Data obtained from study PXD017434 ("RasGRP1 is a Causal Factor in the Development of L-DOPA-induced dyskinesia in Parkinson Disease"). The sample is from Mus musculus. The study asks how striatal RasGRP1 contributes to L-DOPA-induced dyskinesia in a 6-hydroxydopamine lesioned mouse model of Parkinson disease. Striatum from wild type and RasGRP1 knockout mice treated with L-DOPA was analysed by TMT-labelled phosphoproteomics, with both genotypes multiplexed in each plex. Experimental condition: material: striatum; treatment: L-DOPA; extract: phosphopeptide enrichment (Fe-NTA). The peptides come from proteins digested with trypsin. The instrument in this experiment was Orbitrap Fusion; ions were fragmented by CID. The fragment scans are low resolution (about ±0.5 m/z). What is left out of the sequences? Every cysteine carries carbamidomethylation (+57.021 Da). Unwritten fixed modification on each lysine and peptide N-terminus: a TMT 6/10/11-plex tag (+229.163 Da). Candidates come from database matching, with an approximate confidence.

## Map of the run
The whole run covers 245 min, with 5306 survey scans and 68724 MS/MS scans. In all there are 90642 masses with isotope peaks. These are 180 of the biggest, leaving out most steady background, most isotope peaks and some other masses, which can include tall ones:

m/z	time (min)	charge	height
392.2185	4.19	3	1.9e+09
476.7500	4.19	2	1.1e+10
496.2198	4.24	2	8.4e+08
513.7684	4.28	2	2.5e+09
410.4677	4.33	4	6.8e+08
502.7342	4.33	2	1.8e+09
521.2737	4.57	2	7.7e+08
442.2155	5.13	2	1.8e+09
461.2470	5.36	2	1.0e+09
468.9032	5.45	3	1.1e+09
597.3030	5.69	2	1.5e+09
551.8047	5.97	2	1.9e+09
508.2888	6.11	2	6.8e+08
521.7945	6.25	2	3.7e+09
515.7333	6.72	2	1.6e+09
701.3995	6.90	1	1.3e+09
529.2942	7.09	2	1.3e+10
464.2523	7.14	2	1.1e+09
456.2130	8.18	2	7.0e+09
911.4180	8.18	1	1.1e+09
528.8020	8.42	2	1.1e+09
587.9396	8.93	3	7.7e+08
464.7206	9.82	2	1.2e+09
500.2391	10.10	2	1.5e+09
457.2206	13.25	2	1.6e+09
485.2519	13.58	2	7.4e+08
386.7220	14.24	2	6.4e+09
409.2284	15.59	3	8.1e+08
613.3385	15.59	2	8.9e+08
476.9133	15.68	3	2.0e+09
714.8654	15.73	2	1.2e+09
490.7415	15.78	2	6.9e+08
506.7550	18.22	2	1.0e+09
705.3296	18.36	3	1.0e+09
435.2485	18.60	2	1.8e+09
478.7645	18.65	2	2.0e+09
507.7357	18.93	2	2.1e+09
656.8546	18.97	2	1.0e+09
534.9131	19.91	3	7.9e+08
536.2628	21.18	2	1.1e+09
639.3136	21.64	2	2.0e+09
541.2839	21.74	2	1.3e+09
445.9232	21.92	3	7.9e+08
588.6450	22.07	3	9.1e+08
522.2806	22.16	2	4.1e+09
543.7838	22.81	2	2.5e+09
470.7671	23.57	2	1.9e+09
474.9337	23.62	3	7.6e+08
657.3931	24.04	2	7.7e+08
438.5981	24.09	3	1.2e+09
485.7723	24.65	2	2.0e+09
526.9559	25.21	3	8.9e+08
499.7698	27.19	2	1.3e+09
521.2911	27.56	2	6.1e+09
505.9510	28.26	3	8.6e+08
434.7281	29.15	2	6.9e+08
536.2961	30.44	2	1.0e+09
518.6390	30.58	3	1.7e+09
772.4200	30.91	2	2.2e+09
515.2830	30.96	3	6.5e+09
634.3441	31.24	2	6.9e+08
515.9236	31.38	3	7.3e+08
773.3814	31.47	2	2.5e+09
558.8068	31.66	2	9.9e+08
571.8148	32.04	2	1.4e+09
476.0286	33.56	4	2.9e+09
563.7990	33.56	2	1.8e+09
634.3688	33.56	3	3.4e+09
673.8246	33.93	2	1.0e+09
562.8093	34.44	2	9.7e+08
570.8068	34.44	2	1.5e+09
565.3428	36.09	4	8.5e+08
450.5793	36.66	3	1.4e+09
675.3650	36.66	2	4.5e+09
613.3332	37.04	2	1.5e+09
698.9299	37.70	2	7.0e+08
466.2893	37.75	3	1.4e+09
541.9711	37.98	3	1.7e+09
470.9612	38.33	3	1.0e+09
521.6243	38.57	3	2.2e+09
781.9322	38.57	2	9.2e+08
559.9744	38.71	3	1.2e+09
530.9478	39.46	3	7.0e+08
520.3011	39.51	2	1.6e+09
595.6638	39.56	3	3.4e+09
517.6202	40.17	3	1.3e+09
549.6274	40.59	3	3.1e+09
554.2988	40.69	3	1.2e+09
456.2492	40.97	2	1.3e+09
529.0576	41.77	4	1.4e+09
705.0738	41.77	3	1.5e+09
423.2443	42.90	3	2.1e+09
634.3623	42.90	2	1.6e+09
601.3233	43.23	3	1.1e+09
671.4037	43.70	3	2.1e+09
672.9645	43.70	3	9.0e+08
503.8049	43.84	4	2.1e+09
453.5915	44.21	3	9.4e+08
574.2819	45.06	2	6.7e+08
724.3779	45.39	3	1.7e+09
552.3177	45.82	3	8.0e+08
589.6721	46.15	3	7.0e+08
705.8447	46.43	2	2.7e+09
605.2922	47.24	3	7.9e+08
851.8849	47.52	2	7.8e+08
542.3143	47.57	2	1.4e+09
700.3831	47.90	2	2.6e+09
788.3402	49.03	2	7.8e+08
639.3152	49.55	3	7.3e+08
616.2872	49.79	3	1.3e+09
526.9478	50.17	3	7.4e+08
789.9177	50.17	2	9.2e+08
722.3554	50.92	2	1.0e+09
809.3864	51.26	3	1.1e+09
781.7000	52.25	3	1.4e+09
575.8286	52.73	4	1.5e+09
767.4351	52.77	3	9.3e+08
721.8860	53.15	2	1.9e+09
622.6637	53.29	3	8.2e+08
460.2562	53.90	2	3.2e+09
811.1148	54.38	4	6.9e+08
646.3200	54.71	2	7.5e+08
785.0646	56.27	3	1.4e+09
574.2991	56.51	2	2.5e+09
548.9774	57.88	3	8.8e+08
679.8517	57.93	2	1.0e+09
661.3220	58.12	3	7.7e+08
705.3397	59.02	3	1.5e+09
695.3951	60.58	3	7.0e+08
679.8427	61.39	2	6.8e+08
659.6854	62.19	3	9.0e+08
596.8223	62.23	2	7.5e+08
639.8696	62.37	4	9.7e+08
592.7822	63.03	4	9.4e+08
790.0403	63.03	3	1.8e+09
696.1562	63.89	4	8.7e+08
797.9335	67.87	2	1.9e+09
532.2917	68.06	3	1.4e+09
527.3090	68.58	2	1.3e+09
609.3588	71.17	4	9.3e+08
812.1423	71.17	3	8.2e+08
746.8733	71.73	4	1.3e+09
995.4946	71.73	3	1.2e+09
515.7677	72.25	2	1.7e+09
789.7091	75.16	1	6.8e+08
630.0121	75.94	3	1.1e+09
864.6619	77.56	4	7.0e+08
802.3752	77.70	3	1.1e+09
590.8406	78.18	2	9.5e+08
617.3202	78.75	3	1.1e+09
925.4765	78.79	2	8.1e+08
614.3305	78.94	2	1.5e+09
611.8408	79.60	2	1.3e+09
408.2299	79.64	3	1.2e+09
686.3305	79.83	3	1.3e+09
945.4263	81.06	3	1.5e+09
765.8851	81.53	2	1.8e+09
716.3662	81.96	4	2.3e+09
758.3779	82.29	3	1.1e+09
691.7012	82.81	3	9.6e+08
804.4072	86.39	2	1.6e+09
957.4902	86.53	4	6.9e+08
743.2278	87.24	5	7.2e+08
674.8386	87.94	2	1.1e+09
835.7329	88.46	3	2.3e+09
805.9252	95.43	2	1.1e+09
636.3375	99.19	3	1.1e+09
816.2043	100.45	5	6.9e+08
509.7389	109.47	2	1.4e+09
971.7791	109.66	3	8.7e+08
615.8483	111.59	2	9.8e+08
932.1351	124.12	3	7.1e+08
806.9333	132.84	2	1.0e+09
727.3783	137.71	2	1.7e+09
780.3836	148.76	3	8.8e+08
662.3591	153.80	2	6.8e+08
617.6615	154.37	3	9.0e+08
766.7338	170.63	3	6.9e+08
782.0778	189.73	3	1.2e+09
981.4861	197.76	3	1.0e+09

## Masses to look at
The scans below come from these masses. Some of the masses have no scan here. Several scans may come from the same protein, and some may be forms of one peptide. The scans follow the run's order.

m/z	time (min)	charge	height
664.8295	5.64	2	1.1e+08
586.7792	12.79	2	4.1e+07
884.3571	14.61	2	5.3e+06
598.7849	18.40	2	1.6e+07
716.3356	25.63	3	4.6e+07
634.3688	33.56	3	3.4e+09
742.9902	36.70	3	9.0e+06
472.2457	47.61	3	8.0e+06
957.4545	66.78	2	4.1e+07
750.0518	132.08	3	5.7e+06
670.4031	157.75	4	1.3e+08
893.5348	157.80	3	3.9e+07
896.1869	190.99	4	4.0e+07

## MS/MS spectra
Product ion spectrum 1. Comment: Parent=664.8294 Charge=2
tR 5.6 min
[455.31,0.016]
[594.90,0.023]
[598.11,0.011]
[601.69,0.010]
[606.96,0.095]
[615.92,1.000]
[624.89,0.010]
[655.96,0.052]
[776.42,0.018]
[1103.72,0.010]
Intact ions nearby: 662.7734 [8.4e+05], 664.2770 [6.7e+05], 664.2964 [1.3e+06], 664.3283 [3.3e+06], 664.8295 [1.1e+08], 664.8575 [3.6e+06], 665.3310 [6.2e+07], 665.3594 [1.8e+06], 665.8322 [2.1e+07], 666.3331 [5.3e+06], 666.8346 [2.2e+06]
Peptide call: RS[Phospho]PTGSTASR
Reliability: 0.55
Also possible: none
Source protein: CLIP-associating protein 1 (Clasp1, Q80TV8), if the peptide is right
Assigned peaks: b2-H3PO4 (455.31); parent-H3PO4(2+) (615.92); parent-H2O(2+) (655.96)

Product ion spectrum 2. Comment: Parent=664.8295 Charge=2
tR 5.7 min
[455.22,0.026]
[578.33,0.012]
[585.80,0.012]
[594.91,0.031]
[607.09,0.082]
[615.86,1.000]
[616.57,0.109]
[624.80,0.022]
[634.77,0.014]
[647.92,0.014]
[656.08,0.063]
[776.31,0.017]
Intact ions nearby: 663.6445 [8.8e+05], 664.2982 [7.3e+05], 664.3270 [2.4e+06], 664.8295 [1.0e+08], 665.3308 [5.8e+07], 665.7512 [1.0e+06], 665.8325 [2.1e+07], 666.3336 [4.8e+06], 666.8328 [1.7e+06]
Peptide call: RS[Phospho]PTGSTASR
Reliability: 0.55
Also possible: none
Source protein: CLIP-associating protein 1 (Clasp1, Q80TV8), if the peptide is right
Assigned peaks: b2-H3PO4 (455.22); parent-H3PO4(2+) (615.86); parent-H2O(2+) (656.08)

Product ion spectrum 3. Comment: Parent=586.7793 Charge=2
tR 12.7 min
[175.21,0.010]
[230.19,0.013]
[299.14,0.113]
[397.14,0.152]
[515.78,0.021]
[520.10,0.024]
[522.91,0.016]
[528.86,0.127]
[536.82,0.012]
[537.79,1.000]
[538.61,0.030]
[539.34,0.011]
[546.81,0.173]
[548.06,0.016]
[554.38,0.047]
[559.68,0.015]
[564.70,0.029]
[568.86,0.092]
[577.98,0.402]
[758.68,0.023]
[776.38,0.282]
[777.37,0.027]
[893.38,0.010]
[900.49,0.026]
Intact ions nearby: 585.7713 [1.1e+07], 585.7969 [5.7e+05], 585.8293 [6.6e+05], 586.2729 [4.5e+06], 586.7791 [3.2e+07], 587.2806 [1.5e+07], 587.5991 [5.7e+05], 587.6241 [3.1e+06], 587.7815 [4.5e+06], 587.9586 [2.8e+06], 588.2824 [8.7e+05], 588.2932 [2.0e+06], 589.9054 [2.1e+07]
Peptide call: S[Phospho]PTGSTASR
Reliability: 0.99
Also possible: none
Source protein: CLIP-associating protein 1 (Clasp1, Q80TV8)
Assigned peaks: b1 (397.14); parent-H3PO4(2+) (537.79); b4-H3PO4 (554.38); parent-H2O(2+) (577.98); y8 (776.38); y8 isotope (777.37); b7-H2O (893.38); b8-H3PO4 (900.49)

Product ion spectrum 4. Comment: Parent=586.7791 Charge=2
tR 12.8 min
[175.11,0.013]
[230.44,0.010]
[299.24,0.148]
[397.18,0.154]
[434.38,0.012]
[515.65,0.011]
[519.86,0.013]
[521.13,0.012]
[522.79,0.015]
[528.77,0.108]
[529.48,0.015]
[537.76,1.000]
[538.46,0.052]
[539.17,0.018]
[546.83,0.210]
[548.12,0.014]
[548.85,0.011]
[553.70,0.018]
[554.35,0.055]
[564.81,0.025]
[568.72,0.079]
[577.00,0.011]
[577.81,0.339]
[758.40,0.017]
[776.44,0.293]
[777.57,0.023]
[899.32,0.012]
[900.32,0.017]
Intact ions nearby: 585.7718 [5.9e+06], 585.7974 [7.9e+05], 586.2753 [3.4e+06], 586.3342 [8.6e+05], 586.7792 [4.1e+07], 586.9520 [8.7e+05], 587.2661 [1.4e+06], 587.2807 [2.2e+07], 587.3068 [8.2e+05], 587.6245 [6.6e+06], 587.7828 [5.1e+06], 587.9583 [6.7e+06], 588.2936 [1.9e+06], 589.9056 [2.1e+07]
Peptide call: S[Phospho]PTGSTASR
Reliability: 0.99
Also possible: none
Source protein: CLIP-associating protein 1 (Clasp1, Q80TV8)
Assigned peaks: b1 (397.18); parent-H3PO4(2+) (537.76); b4-H3PO4 (554.35); parent-H2O(2+) (577.81); y8 (776.44); y8 isotope (777.57)

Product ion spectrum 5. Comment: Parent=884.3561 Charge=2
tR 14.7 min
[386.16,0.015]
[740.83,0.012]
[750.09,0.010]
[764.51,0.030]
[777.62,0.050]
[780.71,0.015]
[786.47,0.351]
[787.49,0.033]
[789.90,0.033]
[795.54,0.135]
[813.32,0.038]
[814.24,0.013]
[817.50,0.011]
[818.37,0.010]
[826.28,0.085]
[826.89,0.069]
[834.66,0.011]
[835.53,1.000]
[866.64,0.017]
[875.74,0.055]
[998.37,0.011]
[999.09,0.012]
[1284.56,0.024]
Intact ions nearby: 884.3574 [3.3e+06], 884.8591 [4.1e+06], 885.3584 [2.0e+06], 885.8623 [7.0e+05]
Peptide call: S[Phospho]QGCSRETS[Phospho]PNR
Reliability: 0.25
Also possible: SQGCS[Phospho]RETS[Phospho]PNR [0.20]; SQGCSRET[Phospho]S[Phospho]PNR [0.05]
The site of the modification is ambiguous.
Source protein: CLIP-associating protein 1 (Clasp1, Q80TV8), if the peptide is right
Assigned peaks (best match): y3 (386.16); parent-H3PO4(2+) (835.53); b9-H3PO4 (1284.56)

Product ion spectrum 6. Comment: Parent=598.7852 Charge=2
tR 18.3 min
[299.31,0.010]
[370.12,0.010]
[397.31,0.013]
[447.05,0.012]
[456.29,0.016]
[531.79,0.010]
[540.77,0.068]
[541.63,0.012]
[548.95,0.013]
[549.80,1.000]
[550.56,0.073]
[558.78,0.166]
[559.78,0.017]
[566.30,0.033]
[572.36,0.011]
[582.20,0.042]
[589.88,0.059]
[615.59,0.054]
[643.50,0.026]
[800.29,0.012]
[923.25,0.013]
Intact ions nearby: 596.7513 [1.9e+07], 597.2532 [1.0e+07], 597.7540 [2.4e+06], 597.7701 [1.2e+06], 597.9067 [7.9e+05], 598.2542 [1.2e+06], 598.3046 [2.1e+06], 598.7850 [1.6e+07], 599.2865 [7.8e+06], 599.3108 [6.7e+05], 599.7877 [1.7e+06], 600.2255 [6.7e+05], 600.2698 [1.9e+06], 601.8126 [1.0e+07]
Peptide call: S[Phospho]ANPAGAGSR
Reliability: 0.90
Also possible: none
Source protein: CLIP-associating protein 1 (Clasp1, Q80TV8)
Assigned peaks: b2-H3PO4 (370.12); parent-H3PO4(2+) (549.80); b3 (582.20); parent-H2O(2+) (589.88)

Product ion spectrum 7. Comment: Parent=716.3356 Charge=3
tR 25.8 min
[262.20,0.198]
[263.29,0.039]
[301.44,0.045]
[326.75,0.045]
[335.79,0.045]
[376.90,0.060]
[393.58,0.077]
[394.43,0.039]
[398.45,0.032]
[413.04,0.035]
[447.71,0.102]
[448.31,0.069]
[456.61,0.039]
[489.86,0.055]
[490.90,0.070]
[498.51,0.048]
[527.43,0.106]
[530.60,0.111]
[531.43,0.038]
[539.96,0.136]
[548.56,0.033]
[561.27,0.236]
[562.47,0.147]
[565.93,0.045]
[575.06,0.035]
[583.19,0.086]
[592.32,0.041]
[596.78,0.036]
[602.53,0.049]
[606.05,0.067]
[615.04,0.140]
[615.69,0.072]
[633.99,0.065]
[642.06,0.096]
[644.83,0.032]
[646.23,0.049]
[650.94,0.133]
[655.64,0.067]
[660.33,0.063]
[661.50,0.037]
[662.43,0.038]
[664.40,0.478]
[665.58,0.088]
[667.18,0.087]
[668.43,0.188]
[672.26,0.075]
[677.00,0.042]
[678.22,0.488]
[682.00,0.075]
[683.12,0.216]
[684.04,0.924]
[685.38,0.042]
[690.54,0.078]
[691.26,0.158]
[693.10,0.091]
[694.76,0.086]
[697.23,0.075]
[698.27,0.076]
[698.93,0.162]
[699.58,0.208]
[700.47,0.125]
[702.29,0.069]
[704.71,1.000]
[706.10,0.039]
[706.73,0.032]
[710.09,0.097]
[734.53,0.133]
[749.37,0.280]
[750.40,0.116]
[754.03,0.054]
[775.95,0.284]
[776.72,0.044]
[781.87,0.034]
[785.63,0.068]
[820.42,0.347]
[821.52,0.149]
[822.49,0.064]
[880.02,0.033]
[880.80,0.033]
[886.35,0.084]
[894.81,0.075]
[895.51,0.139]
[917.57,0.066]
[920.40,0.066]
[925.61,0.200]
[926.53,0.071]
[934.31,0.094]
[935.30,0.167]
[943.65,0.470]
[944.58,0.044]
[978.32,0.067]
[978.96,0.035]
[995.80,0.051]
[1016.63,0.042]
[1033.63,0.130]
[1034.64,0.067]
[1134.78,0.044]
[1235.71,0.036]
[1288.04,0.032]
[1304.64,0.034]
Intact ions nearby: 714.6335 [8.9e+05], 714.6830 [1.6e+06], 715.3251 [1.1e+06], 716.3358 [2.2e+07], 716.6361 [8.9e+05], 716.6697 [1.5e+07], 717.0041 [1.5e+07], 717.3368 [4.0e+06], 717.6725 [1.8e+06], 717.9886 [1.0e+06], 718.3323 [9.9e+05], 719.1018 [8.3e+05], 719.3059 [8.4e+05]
Peptide call: RQSS[Phospho]GSTTNVASTPSDSR
Reliability: 0.60
Also possible: RQS[Phospho]SGSTTNVASTPSDSR [0.25]; RQSSGS[Phospho]TTNVASTPSDSR [0.10]
The site of the modification is ambiguous.
Source protein: a variant or close relative of CLIP-associating protein 1 (Clasp1, Q80TV8)
Assigned peaks (best match): y2 (262.20); b4-H3PO4(2+) (335.79); y5 (561.27); b9-H3PO4(2+) (565.93); b9(2+) (615.04); b11-H3PO4(2+) (650.94); y6 (662.43); b10(2+) (664.40); parent-H3PO4(3+) (684.04); y14(2+) (690.54); b12-H2O(2+) (734.53); y7 (749.37); y8 (820.42); y8 isotope (821.52); b15(2+) (886.35); b6-NH3 (895.51); b16(2+) (943.65); b8-H3PO4 (1016.63); y10 (1033.63); y10 isotope (1034.64); y12 (1235.71); y13-H2O (1304.64)

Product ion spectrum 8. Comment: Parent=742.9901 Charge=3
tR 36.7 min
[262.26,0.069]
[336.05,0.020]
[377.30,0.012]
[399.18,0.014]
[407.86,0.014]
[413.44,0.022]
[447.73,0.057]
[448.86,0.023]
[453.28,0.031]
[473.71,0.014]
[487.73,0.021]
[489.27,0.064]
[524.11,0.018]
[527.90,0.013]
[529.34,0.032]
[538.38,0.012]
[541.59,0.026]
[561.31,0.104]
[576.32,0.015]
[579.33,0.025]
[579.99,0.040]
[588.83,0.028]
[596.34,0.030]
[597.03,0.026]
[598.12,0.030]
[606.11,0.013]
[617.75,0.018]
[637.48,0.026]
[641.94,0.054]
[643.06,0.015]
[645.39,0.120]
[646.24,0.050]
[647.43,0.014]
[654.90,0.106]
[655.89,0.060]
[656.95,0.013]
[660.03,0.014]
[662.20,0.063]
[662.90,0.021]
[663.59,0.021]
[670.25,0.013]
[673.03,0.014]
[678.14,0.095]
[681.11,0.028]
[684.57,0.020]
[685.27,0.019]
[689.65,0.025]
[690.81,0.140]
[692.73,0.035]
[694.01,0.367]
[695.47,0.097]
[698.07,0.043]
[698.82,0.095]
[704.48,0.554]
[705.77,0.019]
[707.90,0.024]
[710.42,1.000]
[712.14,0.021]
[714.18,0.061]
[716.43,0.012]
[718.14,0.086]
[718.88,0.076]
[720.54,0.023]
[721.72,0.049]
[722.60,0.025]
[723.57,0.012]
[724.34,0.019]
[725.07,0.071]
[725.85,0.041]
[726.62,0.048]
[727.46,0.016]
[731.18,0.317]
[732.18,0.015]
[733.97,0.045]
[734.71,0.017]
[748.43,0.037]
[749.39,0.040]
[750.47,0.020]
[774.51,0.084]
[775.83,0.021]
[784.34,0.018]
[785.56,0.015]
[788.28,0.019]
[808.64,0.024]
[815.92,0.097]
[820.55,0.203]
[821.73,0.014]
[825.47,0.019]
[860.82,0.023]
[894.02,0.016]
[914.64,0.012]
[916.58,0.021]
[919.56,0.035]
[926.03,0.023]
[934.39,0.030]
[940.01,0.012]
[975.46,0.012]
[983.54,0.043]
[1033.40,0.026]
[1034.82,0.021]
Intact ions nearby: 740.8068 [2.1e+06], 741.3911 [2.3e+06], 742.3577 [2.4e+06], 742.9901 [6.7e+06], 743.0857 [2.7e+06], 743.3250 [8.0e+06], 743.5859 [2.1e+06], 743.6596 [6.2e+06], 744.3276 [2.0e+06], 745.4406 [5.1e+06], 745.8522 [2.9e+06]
Peptide call: RQS[Phospho]SGS[Phospho]TTNVASTPSDSR
Reliability: 0.40
Also possible: RQSS[Phospho]GS[Phospho]TTNVASTPSDSR [0.30]; RQS[Phospho]SGSTT[Phospho]NVASTPSDSR [0.05]; RQS[Phospho]SGST[Phospho]TNVASTPSDSR [0.05]
The site of the modification is ambiguous.
Source protein: a variant or close relative of CLIP-associating protein 1 (Clasp1, Q80TV8)
Assigned peaks (best match): y2 (262.26); b6-H3PO4(2+) (447.73); y5 (561.31); y6-NH3 (645.39); y6-NH3 isotope (646.24); b9(2+) (654.90); b11-H3PO4(2+) (690.81); b10-H2O(2+) (695.47); b10(2+) (704.48); parent-H3PO4(3+) (710.42); y7 (749.39); y8 (820.55); y8 isotope (821.73); y9 (919.56)

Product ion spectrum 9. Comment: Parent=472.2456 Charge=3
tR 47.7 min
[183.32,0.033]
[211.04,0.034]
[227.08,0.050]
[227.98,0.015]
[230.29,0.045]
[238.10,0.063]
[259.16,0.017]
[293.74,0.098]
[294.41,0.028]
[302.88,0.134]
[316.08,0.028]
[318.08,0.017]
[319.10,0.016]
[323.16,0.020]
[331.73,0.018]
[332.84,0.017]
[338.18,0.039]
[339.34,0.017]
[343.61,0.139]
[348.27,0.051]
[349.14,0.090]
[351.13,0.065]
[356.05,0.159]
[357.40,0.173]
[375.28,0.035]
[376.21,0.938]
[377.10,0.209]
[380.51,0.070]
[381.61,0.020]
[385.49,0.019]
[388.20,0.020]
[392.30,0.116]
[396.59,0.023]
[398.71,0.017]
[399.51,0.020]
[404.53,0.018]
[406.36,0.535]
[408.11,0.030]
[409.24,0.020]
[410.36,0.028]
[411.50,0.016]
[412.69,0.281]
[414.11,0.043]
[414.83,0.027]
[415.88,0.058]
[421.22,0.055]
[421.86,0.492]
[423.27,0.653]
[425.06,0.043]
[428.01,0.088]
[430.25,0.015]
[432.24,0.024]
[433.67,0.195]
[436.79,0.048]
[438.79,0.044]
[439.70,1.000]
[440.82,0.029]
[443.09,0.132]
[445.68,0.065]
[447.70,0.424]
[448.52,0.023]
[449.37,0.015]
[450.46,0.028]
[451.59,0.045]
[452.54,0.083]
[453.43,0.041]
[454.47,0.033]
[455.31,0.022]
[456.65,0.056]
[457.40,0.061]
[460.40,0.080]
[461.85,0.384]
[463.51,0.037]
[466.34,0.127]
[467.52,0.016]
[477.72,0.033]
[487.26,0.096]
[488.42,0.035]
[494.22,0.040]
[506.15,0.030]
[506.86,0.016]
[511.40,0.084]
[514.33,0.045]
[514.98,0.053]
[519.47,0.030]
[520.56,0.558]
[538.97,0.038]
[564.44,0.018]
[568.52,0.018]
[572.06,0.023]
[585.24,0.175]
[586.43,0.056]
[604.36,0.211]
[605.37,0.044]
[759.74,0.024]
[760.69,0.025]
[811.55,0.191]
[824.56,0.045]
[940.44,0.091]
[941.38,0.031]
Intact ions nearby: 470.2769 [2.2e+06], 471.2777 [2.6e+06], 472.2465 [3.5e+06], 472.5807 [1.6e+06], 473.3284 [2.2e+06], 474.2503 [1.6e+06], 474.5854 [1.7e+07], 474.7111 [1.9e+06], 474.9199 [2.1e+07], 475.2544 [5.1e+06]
Peptide call: S[Phospho]STPEEVK
Reliability: 0.35
Also possible: SST[Phospho]PEEVK [0.30]; SS[Phospho]TPEEVK [0.30]
The site of the modification is ambiguous.
Source protein: Cofilin-1 (Cfl1, P18760)
Assigned peaks (best match): y3(2+) (302.88); b5-H3PO4(2+) (357.40); y1 (376.21); y1 isotope (377.10); b5(2+) (406.36); y5(2+) (415.88); b6-H3PO4(2+) (421.86); parent-H3PO4(3+) (439.70); b6-H2O(2+) (461.85); b3-H3PO4 (487.26); b3-H3PO4 isotope (488.42); b7-H2O(2+) (511.40); b7(2+) (520.56); b3 (585.24); y3 (604.36); y3 isotope (605.37); b5 (811.55); b6 (940.44)

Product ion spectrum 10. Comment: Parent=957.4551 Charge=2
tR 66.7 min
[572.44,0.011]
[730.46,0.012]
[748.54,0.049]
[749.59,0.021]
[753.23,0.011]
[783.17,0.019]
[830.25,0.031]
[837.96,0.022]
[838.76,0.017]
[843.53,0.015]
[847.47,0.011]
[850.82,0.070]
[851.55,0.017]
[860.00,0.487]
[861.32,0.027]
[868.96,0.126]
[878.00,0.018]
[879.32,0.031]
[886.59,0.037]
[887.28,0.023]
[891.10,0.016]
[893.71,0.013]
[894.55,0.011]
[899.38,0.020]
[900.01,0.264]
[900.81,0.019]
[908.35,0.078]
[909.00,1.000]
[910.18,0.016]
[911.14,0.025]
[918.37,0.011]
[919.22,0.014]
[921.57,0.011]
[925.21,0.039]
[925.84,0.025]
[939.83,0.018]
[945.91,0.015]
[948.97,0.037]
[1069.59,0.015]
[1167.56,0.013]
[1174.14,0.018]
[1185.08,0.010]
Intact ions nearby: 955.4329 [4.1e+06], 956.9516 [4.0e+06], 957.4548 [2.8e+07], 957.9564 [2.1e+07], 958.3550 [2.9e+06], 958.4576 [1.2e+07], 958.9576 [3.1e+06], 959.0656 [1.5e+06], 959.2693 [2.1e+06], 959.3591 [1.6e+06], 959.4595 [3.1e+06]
Peptide call: S[Phospho]SSVT[Phospho]SIDKESR
Reliability: 0.30
Also possible: SS[Phospho]SVT[Phospho]SIDKESR [0.20]; SSS[Phospho]VT[Phospho]SIDKESR [0.20]; S[Phospho]SS[Phospho]VTSIDKESR [0.05]
The site of the modification is ambiguous.
Source protein: Syntaxin-binding protein 5 (Stxbp5, Q8K400), if the peptide is right
Assigned peaks (best match): b4-H3PO4 (572.44); y4 (748.54); y4 isotope (749.59)

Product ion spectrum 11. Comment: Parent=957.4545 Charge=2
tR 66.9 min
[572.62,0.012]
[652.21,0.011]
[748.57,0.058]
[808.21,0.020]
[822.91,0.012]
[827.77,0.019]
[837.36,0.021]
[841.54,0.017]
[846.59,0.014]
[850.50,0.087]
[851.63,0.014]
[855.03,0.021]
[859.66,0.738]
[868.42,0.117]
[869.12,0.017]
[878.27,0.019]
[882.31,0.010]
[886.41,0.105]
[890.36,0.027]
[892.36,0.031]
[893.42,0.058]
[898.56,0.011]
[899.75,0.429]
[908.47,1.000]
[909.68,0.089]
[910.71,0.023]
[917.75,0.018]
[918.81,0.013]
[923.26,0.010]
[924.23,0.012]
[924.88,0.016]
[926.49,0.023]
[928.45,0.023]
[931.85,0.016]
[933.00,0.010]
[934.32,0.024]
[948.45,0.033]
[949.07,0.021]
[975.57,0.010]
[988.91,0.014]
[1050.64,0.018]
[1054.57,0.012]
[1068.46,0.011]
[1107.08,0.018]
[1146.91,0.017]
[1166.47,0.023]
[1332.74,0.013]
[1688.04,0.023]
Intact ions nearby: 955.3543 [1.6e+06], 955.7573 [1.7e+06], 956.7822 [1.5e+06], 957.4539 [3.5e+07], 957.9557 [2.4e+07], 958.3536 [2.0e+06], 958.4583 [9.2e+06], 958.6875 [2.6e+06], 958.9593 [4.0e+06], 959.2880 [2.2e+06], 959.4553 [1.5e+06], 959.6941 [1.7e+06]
Peptide call: SS[Phospho]SVT[Phospho]SIDKESR
Reliability: 0.20
Also possible: S[Phospho]SSVT[Phospho]SIDKESR [0.20]; S[Phospho]SS[Phospho]VTSIDKESR [0.10]; SS[Phospho]S[Phospho]VTSIDKESR [0.10]
The site of the modification is ambiguous.
Source protein: Syntaxin-binding protein 5 (Stxbp5, Q8K400), if the peptide is right
Assigned peaks (best match): y4 (748.57); parent-H3PO4(2+) (908.47); parent-H2O(2+) (948.45); b8-H3PO4 (1068.46); b8 (1166.47); y10-H3PO4 (1332.74)

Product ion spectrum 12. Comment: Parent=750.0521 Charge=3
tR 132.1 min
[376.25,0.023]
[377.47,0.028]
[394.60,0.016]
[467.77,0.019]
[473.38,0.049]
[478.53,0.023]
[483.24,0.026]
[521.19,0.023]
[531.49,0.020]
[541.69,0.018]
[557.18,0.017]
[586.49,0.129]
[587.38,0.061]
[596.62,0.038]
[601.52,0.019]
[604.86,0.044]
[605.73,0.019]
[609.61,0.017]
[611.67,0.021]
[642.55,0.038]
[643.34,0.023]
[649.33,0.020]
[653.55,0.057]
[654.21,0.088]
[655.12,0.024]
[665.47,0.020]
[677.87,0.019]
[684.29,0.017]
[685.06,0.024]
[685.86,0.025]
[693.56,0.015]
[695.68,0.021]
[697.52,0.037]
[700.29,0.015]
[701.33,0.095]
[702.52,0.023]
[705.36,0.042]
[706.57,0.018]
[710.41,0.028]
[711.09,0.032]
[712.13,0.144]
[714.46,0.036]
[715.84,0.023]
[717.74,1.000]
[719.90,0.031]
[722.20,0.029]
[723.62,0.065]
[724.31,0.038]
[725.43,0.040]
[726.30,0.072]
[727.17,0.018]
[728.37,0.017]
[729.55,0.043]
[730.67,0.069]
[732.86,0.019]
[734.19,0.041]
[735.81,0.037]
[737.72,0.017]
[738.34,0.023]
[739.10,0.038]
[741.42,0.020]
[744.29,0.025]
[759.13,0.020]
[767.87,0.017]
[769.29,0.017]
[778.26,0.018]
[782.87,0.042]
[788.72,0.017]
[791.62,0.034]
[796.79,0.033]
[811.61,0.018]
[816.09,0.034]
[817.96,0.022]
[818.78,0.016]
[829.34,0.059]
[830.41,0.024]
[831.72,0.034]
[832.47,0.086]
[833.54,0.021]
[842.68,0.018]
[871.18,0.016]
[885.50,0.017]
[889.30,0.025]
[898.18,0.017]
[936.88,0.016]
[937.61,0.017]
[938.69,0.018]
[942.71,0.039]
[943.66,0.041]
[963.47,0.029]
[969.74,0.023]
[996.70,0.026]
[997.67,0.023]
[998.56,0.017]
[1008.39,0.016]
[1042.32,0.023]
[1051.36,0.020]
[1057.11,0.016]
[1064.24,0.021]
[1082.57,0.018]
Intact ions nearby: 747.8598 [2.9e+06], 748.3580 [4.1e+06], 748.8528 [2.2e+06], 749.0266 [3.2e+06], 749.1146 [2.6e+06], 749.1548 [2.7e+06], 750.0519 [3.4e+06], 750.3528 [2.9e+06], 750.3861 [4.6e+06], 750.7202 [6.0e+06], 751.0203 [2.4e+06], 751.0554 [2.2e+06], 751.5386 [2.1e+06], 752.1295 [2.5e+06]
Peptide call: FS[Phospho]FRSQEDLNEPIK
Reliability: 0.50
Also possible: FSFRS[Phospho]QEDLNEPIK [0.50]
The site of the modification is ambiguous.
Source protein: CLIP-associating protein 1 (Clasp1, Q80TV8)
Assigned peaks (best match): y1 (376.25); y3 (586.49); y3 isotope (587.38); b8-H3PO4(2+) (604.86); b8(2+) (654.21); y10(2+) or b9-H2O(2+) (701.33); parent-H3PO4(3+) (717.74); y6 (942.71)

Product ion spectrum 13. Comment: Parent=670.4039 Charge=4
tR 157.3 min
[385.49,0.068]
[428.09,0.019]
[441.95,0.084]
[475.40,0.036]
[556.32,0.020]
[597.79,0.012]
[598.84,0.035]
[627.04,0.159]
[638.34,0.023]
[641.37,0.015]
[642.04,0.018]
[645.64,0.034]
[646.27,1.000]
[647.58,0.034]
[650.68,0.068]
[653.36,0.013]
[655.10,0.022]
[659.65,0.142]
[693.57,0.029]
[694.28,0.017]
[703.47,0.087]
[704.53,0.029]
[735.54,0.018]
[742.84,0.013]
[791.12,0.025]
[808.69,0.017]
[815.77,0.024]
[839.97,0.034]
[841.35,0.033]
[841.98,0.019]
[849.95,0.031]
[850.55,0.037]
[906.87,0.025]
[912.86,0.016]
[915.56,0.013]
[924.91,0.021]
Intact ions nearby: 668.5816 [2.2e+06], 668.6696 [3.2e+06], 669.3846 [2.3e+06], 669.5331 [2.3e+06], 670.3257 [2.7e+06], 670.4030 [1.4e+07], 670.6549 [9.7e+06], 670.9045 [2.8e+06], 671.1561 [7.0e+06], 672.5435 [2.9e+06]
Peptide call: KLS[Phospho]LPTDLKPDLDVK
Reliability: 0.95
Also possible: none
Source protein: Syntaxin-binding protein 5 (Stxbp5, Q8K400)
Assigned peaks: b3-H3PO4(2+) (385.49); b4-H3PO4(2+) (441.95); y2 (475.40); b11-H3PO4(3+) (627.04); parent-H3PO4(4+) (646.27); b7(2+) (647.58); b8-H3PO4(2+) (655.10); b11(3+) (659.65); y8(2+) (693.57); y4 (703.47); y4 isotope (704.53); y11(2+) (849.95); y12(2+) (906.87)

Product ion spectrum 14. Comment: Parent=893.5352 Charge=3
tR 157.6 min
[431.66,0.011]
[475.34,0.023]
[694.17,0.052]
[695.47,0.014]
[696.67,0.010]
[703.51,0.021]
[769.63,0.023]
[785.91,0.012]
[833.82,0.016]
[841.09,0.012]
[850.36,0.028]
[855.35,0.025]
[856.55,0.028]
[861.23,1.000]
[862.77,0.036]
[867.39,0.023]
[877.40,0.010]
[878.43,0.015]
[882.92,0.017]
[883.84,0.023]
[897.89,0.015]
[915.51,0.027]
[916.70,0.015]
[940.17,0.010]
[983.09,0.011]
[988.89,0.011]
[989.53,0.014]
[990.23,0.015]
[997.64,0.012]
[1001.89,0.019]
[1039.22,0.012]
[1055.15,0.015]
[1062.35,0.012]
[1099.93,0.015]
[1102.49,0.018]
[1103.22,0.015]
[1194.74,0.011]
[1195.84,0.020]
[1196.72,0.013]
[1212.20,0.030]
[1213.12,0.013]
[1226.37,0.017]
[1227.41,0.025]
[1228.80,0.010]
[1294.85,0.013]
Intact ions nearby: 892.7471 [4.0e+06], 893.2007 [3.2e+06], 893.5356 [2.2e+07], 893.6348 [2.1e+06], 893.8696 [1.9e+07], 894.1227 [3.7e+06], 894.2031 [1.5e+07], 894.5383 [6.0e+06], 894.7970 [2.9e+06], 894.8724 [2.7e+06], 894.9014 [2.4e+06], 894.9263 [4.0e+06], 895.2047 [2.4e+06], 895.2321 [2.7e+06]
Peptide call: KLS[Phospho]LPTDLKPDLDVK
Reliability: 0.90
Also possible: KLSLPT[Phospho]DLKPDLDVK [0.05]
The site of the modification is ambiguous.
Source protein: Syntaxin-binding protein 5 (Stxbp5, Q8K400)
Assigned peaks (best match): y2 (475.34); y4 (703.51); b3-H3PO4 (769.63); parent-H3PO4(3+) (861.23); b3 (867.39); y6 (915.51); y6 isotope (916.70)

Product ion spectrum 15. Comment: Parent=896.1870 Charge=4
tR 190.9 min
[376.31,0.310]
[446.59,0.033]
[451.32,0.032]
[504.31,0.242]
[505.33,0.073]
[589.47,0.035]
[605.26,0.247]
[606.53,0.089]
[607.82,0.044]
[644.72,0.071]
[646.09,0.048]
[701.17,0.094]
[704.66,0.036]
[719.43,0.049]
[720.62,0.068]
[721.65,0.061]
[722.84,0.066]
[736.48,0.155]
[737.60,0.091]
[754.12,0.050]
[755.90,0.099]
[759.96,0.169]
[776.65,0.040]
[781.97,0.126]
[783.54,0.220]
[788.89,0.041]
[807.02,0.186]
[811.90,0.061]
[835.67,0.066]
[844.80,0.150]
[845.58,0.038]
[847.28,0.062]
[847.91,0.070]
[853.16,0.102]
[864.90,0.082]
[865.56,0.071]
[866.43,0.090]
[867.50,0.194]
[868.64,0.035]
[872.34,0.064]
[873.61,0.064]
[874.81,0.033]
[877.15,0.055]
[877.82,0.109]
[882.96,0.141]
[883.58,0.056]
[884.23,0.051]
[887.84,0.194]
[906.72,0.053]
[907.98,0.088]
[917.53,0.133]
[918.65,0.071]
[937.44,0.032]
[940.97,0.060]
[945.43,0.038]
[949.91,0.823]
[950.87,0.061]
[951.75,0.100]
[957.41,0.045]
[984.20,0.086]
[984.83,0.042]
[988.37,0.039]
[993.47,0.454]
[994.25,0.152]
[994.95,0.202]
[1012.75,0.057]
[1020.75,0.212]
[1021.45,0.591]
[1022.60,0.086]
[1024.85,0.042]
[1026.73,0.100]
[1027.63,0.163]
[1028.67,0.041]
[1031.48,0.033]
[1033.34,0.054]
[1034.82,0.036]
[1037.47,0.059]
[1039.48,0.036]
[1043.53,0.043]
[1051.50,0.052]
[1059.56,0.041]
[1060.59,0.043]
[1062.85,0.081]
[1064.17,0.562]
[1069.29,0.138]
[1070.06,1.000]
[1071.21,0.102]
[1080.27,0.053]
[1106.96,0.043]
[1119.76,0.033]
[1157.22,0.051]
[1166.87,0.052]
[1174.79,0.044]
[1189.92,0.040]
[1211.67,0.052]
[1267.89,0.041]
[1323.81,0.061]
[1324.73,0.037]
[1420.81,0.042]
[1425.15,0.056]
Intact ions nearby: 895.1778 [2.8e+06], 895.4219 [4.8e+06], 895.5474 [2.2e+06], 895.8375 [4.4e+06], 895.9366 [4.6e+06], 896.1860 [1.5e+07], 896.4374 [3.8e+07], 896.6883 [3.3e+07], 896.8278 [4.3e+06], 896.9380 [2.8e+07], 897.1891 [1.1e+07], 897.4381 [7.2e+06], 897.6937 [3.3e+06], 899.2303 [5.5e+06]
Peptide call: no reliable match

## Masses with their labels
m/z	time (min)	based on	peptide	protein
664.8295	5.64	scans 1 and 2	RS[Phospho]PTGSTASR (uncertain)	Clasp1, if the peptide is right
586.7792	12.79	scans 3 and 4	S[Phospho]PTGSTASR	Clasp1
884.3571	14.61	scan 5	S[Phospho]QGCSRETS[Phospho]PNR (only a guess)	Clasp1, if the peptide is right
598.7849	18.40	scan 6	S[Phospho]ANPAGAGSR	Clasp1
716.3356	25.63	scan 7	RQSS[Phospho]GSTTNVASTPSDSR (site uncertain)	a variant or close relative of Clasp1
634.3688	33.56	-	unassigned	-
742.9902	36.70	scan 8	RQS[Phospho]SGS[Phospho]TTNVASTPSDSR (site uncertain)	a variant or close relative of Clasp1
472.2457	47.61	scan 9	S[Phospho]STPEEVK (site uncertain)	Cfl1
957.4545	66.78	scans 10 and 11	S[Phospho]SSVT[Phospho]SIDKESR (only a guess)	Stxbp5, if the peptide is right
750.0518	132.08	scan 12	FS[Phospho]FRSQEDLNEPIK (site uncertain)	Clasp1
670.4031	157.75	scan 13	KLS[Phospho]LPTDLKPDLDVK	Stxbp5
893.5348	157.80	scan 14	KLS[Phospho]LPTDLKPDLDVK (site uncertain)	Stxbp5
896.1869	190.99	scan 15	unassigned	-

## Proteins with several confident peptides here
- Scans 3, 4, 6, 7, 8 and 12: 4 peptides of CLIP-associating protein 1 (Clasp1, Q80TV8) or of its close relatives. Scans 1, 2 and 5 may belong here too.